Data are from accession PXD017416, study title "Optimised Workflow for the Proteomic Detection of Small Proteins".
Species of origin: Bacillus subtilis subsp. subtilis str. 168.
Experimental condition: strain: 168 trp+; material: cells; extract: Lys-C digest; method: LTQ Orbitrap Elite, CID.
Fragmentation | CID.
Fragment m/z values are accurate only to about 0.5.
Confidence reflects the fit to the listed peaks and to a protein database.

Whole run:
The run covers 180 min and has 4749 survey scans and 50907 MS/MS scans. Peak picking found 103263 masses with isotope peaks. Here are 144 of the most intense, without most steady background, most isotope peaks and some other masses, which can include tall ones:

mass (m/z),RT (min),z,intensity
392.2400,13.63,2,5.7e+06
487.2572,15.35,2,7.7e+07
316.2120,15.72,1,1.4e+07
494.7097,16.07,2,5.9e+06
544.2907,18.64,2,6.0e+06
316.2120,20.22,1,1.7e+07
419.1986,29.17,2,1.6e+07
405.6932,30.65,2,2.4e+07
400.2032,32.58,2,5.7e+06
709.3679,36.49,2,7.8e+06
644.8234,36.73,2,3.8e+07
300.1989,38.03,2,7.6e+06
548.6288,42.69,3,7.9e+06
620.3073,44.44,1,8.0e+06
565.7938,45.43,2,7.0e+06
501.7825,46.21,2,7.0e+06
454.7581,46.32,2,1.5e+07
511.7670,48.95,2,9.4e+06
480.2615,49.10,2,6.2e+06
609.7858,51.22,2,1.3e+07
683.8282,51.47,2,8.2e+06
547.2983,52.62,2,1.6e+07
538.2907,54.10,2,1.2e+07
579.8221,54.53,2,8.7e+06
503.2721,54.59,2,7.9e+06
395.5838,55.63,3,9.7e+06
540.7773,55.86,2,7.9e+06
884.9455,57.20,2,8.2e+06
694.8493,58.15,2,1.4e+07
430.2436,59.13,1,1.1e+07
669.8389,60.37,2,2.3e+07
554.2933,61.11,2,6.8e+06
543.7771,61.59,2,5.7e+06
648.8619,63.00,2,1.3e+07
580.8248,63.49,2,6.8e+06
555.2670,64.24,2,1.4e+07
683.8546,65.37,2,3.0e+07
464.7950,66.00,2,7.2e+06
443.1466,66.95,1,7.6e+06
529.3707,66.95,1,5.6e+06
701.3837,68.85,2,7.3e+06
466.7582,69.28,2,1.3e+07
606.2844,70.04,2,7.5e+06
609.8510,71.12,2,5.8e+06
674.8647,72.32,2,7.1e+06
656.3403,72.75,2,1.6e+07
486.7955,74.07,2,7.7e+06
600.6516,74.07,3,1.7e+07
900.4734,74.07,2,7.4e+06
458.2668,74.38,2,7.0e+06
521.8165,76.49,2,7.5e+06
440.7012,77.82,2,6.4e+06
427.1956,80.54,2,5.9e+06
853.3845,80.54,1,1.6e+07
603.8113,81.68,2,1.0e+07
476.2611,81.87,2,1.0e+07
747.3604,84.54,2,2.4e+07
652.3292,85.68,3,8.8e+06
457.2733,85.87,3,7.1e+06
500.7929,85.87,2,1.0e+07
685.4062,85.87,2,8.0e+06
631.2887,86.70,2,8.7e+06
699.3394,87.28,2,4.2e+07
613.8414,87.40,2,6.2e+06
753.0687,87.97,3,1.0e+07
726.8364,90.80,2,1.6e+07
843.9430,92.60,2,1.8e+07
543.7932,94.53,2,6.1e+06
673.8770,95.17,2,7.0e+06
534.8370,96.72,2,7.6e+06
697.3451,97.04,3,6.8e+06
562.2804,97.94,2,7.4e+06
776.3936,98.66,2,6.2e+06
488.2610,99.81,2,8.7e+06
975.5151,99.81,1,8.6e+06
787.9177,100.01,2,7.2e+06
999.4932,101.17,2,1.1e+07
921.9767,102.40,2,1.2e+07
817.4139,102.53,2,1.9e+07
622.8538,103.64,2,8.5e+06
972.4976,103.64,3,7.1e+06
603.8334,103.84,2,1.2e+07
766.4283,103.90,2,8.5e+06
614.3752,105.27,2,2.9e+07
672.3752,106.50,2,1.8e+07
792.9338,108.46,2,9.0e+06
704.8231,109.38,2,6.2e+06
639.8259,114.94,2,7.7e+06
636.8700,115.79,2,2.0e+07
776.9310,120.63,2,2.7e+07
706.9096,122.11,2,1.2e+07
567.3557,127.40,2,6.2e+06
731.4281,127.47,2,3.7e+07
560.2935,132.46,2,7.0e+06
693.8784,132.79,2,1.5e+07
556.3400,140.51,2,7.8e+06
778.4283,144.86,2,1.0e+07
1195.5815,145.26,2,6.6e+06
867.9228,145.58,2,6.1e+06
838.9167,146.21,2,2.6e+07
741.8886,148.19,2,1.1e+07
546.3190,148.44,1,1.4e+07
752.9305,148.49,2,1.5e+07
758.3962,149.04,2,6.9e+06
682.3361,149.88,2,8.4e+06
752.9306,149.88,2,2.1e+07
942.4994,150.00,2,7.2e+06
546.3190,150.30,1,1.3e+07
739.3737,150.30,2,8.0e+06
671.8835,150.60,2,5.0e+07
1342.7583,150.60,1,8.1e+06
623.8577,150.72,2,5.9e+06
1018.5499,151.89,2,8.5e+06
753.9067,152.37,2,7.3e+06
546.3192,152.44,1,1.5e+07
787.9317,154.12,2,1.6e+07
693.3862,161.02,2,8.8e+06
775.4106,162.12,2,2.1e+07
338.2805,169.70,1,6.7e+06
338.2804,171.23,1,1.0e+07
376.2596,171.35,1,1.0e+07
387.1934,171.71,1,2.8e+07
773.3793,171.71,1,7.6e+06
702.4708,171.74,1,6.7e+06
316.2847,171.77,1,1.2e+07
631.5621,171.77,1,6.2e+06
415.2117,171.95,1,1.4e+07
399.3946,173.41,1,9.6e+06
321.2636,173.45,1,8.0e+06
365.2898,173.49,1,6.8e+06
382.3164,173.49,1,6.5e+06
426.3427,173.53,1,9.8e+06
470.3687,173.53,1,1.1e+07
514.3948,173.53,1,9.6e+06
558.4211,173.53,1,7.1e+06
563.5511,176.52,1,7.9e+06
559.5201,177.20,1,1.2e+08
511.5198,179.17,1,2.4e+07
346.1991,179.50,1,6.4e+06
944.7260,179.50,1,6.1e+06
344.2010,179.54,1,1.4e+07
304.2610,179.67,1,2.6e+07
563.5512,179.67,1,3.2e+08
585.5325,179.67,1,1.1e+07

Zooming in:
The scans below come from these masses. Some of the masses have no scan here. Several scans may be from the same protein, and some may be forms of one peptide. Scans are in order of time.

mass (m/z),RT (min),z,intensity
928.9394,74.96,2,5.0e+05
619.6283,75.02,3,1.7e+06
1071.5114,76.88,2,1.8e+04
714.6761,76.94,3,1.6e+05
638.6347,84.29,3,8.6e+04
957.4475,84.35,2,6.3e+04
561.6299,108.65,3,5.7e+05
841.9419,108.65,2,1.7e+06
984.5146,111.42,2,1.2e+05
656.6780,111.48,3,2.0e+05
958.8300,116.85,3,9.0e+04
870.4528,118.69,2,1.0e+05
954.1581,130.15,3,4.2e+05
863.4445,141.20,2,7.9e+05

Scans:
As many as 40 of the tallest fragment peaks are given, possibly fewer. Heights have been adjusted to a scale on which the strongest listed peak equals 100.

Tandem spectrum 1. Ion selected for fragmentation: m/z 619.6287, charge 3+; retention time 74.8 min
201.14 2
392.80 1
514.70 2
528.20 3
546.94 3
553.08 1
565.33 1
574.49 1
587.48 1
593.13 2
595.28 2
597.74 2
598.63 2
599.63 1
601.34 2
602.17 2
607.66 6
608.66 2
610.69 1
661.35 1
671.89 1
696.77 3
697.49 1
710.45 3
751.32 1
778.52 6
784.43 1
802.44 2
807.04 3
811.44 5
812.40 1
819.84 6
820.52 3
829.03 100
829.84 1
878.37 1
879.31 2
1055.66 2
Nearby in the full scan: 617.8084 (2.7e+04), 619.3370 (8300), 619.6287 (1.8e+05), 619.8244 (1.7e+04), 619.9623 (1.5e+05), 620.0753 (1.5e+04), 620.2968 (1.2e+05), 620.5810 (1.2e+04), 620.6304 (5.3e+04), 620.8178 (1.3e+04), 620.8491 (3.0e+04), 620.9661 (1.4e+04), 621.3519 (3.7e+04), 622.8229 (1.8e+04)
Peak labels: y9++ at 528.20, y6+ at 710.45, y13++ at 778.52, b7+ at 802.44, y7+ at 811.44, y7+ isotope at 812.40, y14++ at 829.03, y9+ at 1055.66
Best hit: TVTYAHEPFTDFTEAK
Confidence in the match: 0.99

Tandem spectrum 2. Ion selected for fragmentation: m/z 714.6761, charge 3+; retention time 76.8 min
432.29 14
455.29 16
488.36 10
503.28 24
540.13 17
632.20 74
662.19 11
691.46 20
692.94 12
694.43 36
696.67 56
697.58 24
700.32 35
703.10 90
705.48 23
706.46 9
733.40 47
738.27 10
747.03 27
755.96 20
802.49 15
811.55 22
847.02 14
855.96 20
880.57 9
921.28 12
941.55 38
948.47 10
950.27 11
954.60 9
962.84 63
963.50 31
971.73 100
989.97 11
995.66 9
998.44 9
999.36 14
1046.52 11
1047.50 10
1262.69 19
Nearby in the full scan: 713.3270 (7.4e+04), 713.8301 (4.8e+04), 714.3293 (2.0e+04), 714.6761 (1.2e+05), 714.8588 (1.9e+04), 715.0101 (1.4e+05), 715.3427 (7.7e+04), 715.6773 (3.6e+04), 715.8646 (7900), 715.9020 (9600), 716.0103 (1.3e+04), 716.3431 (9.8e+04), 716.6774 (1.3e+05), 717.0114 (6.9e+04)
Against scan 1, this peptide measures about 285.14 Da heavier. Shared peaks include scan 1's b7+. Moved by the same mass, divided by the ion's charge: scan 1's y6+ to 995.66 (y8+ here), y13++ to 921.28 (y15++ here), y14++ to 971.73 (y16++ here).
Peak labels: y3+ at 432.29, y4+ at 503.28, y5+ or b11++ at 632.20, b12-H2O++ at 696.67, b12++ at 705.48, y6+ at 733.40, b13-H2O++ at 747.03, b13++ at 755.96, b7+ at 802.49, b14-H2O++ at 811.55, b15-H2O++ at 847.02, b15++ at 855.96, y7+ at 880.57, y15++ at 921.28, b16++ at 941.55, y16++ at 971.73, y8+ at 995.66, b17++ at 998.44, b9+ at 1046.52, b11+ at 1262.69
Best hit: TVTYAHEPFTDFTEAK[Carbamyl]NK
Confidence in the match: 0.90

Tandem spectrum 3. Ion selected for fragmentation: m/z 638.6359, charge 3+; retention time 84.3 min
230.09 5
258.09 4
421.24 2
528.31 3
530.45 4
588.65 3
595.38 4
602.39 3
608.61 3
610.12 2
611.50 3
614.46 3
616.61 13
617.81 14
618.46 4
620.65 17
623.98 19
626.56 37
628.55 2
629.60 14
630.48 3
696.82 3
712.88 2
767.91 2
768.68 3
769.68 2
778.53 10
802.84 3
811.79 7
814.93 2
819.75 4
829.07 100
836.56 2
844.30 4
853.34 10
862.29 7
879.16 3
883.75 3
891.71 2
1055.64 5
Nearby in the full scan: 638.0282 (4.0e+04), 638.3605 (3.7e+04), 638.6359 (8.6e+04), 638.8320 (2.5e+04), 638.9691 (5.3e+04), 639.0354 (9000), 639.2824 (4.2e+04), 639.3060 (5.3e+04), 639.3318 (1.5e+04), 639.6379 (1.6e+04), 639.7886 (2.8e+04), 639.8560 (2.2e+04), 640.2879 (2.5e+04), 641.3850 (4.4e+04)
Peak labels: b2+ at 258.09, y9++ at 528.31, y5+ at 595.38, y12++ at 696.82, y13++ at 778.53, y14++ at 829.07, y9+ at 1055.64
Best hit: [Carbamidomethyl]-TVTYAHEPFTDFTEAK
Confidence in the match: 0.35

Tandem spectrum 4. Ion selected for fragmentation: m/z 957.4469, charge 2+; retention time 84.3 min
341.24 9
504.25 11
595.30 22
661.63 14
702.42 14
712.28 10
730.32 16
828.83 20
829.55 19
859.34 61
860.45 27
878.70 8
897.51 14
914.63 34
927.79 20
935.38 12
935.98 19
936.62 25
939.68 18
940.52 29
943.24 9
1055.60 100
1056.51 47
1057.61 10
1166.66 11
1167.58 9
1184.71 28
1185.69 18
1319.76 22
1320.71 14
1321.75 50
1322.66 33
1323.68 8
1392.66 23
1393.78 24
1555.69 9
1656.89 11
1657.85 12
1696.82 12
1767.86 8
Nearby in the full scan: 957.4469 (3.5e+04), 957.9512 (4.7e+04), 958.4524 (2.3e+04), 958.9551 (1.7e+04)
Relative to scan 1, this peptide measures about 57.01 Da heavier. Recurring here: scan 1's y9+ and y14++. Moved by the same mass: that scan's b7+ to 859.34.
Peak labels: b3-H2O+ at 341.24, b4-H2O+ at 504.25, y5+ at 595.30, y11++ at 661.63, a6+ at 702.42, b6-H2O+ at 712.28, b6+ at 730.32, y14++ at 828.83, b7+ at 859.34, b7+ isotope at 860.45, y15++ at 878.70, y8-H2O+ at 940.52, y9+ at 1055.60, y9+ isotope at 1056.51, y10-H2O+ at 1166.66, y10-H2O+ isotope at 1167.58, y10+ at 1184.71, y10+ isotope at 1185.69, b11+ at 1319.76, b11+ isotope at 1320.71, y11+ at 1321.75, y11+ isotope at 1322.66, y12+ at 1392.66, y12+ isotope at 1393.78, y13+ at 1555.69, y14+ at 1656.89, y14+ isotope at 1657.85, b14+ at 1696.82, b15+ at 1767.86
Best hit: [Carbamidomethyl]-TVTYAHEPFTDFTEAK
Confidence in the match: 0.85

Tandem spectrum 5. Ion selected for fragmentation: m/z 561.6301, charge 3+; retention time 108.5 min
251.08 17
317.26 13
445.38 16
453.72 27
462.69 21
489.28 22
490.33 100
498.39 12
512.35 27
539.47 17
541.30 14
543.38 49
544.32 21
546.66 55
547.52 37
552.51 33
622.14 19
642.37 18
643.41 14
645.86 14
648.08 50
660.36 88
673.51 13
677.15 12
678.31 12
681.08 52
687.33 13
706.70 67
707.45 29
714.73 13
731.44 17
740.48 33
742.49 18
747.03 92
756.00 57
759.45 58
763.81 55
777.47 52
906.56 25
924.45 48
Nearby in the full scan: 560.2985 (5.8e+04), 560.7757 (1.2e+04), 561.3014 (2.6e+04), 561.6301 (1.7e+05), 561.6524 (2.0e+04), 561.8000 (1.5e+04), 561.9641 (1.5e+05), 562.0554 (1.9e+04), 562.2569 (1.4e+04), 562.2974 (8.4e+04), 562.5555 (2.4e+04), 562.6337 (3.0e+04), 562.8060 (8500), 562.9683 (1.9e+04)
Peak labels: y3+ at 317.26, y4+ at 445.38, y8++ or b9-H2O++ at 453.72, b9++ at 462.69, y9++ at 489.28, b10++ at 512.35, y6-H2O+ at 642.37, y6+ at 660.36, y13-H2O++ at 673.51, b14-H2O++ at 731.44, b14++ at 740.48, y7-NH3+ at 742.49, y14++ at 756.00, y7+ at 759.45, b8+ at 777.47, y8+ at 906.56, b9+ at 924.45
Best hit: TAFGESLAFVNTQLGK
Confidence in the match: 0.99

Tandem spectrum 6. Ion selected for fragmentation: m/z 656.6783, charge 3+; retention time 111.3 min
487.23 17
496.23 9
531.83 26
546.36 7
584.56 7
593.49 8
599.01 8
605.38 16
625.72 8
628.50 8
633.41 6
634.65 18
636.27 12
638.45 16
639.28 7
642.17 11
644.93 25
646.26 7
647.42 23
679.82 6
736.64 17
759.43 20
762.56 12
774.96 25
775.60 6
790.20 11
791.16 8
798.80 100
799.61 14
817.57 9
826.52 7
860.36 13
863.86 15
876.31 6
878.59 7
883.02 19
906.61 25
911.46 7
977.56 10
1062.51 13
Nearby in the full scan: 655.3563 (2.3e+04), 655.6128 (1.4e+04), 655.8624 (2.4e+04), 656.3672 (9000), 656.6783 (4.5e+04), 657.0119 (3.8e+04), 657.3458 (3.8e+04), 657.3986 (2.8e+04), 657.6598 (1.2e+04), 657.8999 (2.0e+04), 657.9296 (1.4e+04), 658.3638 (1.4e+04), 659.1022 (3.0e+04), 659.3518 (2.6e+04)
Against scan 5, this peptide measures about 285.14 Da heavier. The peaks in common include that scan's y7+ and y8+. Shifted by that mass, divided by the ion's charge: that scan's b8+ to 1062.51 (b10+ here), b14++ to 883.02 (b16++ here).
Peak labels: b9-H2O++ at 487.23, b9++ at 496.23, b10++ at 531.83, y5+ at 546.36, b5+ or b11++ at 605.38, y7+ at 759.43, b14++ at 762.56, b15-H2O++ at 817.57, b15++ at 826.52, b8-H2O+ at 860.36, b8+ at 878.59, b16++ at 883.02, y8+ at 906.61, b17++ at 911.46, y9+ at 977.56, b10+ at 1062.51
Best hit: [Carbamyl]-NKTAFGESLAFVNTQLGK
Confidence in the match: 0.75

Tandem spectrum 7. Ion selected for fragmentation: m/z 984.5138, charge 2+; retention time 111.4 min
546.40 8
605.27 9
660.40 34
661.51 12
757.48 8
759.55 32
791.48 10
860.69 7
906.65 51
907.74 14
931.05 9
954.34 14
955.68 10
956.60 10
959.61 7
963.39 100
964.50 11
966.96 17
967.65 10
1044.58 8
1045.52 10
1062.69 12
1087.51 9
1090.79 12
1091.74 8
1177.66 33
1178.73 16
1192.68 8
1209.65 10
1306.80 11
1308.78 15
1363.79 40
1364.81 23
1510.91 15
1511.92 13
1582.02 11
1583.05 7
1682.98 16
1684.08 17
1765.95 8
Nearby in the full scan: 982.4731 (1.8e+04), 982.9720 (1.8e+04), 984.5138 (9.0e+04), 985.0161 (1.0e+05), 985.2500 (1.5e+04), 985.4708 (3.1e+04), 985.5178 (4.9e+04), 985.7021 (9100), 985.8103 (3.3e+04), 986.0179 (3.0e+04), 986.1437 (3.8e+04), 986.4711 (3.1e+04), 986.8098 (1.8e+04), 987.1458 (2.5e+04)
Peak labels: y5+ at 546.40, b5+ at 605.27, y6+ at 660.40, y6+ isotope at 661.51, y7+ at 759.55, b7+ at 791.48, b8-H2O+ at 860.69, y8+ at 906.65, y8+ isotope at 907.74, y9-H2O+ at 959.61, b10-H2O+ at 1044.58, b10-NH3+ at 1045.52, b10+ at 1062.69, y10+ at 1090.79, y10+ isotope at 1091.74, y11+ at 1177.66, y11+ isotope at 1178.73, b11-NH3+ at 1192.68, b11+ at 1209.65, y12+ at 1306.80, b12+ at 1308.78, y13+ at 1363.79, y13+ isotope at 1364.81, y14+ at 1510.91, y14+ isotope at 1511.92, y15+ at 1582.02, y15+ isotope at 1583.05, y16+ at 1682.98, y16+ isotope at 1684.08
Best hit: [Carbamyl]-NKTAFGESLAFVNTQLGK
Confidence in the match: 0.45
Other contenders: NK[Carbamyl]TAFGESLAFVNTQLGK (confidence 0.40)
Positional isomers that this scan does not fully resolve.

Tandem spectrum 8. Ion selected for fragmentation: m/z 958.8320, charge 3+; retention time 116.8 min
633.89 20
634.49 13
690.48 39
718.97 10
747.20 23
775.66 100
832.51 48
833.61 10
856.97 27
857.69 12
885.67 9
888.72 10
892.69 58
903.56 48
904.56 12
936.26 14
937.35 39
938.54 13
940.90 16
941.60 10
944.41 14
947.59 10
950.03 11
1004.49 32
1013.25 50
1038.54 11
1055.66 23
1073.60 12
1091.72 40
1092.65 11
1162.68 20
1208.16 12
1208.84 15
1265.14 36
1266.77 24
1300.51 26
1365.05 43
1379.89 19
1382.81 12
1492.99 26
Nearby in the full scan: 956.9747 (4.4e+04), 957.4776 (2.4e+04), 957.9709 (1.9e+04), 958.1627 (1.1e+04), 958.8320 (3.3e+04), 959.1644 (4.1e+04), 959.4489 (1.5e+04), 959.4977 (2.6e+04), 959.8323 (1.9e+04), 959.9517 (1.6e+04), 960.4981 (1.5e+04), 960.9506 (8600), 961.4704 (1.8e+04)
Peak labels: b11++ at 633.89, b12++ at 690.48, b13++ at 747.20, b14++ at 775.66, y7+ at 832.51, y7+ isotope at 833.61, b15++ at 856.97, b16++ at 892.69, y8+ at 903.56, y8+ isotope at 904.56, b17++ at 936.26, y9+ at 1004.49, b19-H2O++ at 1013.25, y10-H2O+ at 1073.60, y10+ at 1091.72, y10+ isotope at 1092.65, y11+ at 1162.68, b22++ at 1208.16, b23++ at 1265.14, b11+ at 1266.77, b24++ at 1300.51, b25++ at 1365.05, b12+ at 1379.89, y13+ at 1382.81, b13+ at 1492.99
Best hit: [Carbamidomethyl]-IISINPANKEEIIGYASTADQELAEK
Confidence in the match: 0.20
Other contenders: IISINPANKE[Carbamidomethyl]EIIGYASTADQELAEK (confidence 0.05); IISINPANKEE[Carbamidomethyl]IIGYASTADQELAEK (confidence 0.05)
Positional isomers that this scan does not fully resolve.

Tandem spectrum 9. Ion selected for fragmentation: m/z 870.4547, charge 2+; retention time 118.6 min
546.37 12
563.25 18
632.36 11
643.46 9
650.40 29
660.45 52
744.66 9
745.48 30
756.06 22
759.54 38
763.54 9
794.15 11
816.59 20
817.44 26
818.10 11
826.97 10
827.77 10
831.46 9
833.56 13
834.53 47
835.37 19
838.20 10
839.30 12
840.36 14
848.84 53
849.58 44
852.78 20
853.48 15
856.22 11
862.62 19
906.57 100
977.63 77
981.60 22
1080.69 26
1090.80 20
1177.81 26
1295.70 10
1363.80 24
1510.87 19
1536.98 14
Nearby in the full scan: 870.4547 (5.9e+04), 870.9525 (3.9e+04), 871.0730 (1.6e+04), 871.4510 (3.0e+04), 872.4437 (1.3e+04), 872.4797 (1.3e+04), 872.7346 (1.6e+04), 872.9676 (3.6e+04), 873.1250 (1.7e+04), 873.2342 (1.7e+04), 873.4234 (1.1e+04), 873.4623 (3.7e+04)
Relative to scan 5, the neutral mass is about 57.03 Da heavier. Shared peaks include that scan's y6+, y7+, y8+ and y14++. Moved by the same mass: scan 5's b8+ to 834.53, b9+ to 981.60.
Peak labels: y5+ at 546.37, b5+ at 563.25, b6-H2O+ at 632.36, y6-NH3+ at 643.46, b6+ at 650.40, y6+ at 660.45, b7-H2O+ at 745.48, y14++ at 756.06, y7+ at 759.54, b7+ at 763.54, b8-H2O+ at 816.59, b8+ at 834.53, b8+ isotope at 835.37, y8+ at 906.57, y9+ at 977.63, b9+ at 981.60, b10+ at 1080.69, y10+ at 1090.80, y11+ at 1177.81, b12+ at 1295.70, y13+ at 1363.80, y14+ at 1510.87, b14+ at 1536.98
Best hit: [Carbamidomethyl]-TAFGESLAFVNTQLGK
Confidence in the match: 0.70

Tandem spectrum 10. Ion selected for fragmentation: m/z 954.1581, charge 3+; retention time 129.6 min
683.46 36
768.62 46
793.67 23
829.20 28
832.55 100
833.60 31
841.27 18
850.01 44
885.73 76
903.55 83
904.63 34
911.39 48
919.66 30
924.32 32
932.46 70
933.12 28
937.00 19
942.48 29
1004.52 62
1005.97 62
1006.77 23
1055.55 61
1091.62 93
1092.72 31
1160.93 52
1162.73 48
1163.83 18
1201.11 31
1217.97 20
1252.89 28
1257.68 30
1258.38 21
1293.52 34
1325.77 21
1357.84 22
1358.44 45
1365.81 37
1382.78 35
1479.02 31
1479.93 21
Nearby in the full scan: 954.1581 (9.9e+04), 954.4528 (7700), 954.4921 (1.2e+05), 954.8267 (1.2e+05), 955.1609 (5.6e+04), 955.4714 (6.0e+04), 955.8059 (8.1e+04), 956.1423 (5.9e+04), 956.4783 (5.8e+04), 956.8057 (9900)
Peak labels: b14++ at 768.62, y7+ at 832.55, y7+ isotope at 833.60, b15-H2O++ at 841.27, b15++ or y23+++ at 850.01, b16++ at 885.73, y8+ at 903.55, y8+ isotope at 904.63, y9+ at 1004.52, y10+ at 1091.62, y10+ isotope at 1092.72, y21++ at 1160.93, y11+ at 1162.73, y11+ isotope at 1163.83, b22++ at 1201.11, y22++ at 1217.97, b11+ at 1252.89, b23++ at 1257.68, b24++ at 1293.52, y12+ at 1325.77, b25++ at 1357.84, b12+ at 1365.81, y13+ at 1382.78, b13+ at 1479.02, b13+ isotope at 1479.93
Best hit: IISINPANK[Carbamyl]EEIIGYASTADQELAEK
Confidence in the match: 0.80

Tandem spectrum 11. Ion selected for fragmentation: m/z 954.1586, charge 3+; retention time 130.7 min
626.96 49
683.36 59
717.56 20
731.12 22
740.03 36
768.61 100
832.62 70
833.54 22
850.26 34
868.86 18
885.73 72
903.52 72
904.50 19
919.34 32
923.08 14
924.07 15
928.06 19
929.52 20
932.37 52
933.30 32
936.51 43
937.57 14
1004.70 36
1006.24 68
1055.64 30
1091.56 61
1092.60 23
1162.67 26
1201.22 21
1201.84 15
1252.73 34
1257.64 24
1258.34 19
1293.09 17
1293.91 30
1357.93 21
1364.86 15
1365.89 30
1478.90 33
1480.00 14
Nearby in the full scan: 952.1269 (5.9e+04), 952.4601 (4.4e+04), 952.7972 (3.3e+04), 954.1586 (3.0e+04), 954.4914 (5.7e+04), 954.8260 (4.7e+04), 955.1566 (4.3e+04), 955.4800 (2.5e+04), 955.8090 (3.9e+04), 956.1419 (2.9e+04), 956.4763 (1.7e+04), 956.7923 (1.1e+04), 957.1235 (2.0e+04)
Peak labels: b11++ at 626.96, y6+ at 717.56, b13-H2O++ at 731.12, b13++ at 740.03, b14++ at 768.61, y7+ at 832.62, y7+ isotope at 833.54, b15++ at 850.26, b16++ at 885.73, y8+ at 903.52, y8+ isotope at 904.50, y9+ at 1004.70, b19-H2O++ at 1006.24, y10+ at 1091.56, y10+ isotope at 1092.60, y11+ at 1162.67, b22++ at 1201.22, b11+ at 1252.73, b23++ at 1257.64, b24++ at 1293.09, b25++ at 1357.93, b12+ at 1365.89, b13+ at 1478.90, b13+ isotope at 1480.00
Best hit: IISINPANK[Carbamyl]EEIIGYASTADQELAEK
Confidence in the match: 0.40
Other contenders: [Carbamyl]-IISINPANKEEIIGYASTADQELAEK (confidence 0.15)
Positional isomers that this scan does not fully resolve.

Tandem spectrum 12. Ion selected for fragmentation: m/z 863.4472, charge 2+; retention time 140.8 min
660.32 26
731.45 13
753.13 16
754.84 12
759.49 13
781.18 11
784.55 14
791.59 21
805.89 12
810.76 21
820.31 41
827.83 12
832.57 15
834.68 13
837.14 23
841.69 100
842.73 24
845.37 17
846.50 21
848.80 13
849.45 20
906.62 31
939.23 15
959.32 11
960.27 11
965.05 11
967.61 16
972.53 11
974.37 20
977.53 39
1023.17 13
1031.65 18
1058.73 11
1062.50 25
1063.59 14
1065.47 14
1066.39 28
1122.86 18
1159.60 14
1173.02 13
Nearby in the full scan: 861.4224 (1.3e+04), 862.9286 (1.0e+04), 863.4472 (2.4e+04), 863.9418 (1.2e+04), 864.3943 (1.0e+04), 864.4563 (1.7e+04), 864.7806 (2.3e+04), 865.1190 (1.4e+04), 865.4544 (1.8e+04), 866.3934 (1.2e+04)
Peak labels: y6+ at 660.32, b7-H2O+ at 731.45, y7+ at 759.49, y15++ at 791.59, b8+ at 820.31, y8+ at 906.62, b9+ at 967.61, y9+ at 977.53, b10+ at 1066.39
Best hit: [Carbamyl]-TAFGESLAFVNTQLGK
Confidence in the match: 0.40

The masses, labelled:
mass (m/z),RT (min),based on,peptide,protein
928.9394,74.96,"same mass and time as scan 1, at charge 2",TVTYAHEPFTDFTEAK,rocA
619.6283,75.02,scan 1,TVTYAHEPFTDFTEAK,rocA
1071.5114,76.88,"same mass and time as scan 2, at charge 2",TVTYAHEPFTDFTEAK[Carbamyl]NK,rocA
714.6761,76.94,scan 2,TVTYAHEPFTDFTEAK[Carbamyl]NK,rocA
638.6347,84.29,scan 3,[Carbamidomethyl]-TVTYAHEPFTDFTEAK (only a guess),"rocA, if the peptide is right"
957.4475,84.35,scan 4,[Carbamidomethyl]-TVTYAHEPFTDFTEAK,rocA
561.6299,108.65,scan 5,TAFGESLAFVNTQLGK,rocA
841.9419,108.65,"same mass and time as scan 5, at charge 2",TAFGESLAFVNTQLGK,rocA
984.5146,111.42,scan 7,[Carbamyl]-NKTAFGESLAFVNTQLGK (site uncertain),rocA
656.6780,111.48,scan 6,[Carbamyl]-NKTAFGESLAFVNTQLGK (uncertain),"rocA, if the peptide is right"
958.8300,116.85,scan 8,[Carbamidomethyl]-IISINPANKEEIIGYASTADQELAEK (only a guess),"rocA, if the peptide is right"
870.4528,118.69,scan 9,[Carbamidomethyl]-TAFGESLAFVNTQLGK (uncertain),"rocA, if the peptide is right"
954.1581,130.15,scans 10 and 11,IISINPANK[Carbamyl]EEIIGYASTADQELAEK (uncertain),"rocA, if the peptide is right"
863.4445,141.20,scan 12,[Carbamyl]-TAFGESLAFVNTQLGK (only a guess),"rocA, if the peptide is right"

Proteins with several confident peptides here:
- Scans 1, 2, 4, 5 and 7: 4 peptides of 1-pyrroline-5-carboxylate dehydrogenase (rocA, P39634). These scans cover residues 2-35 of its 515 residues. Scans 3, 6, 8, 9, 10, 11 and 12 may belong here too.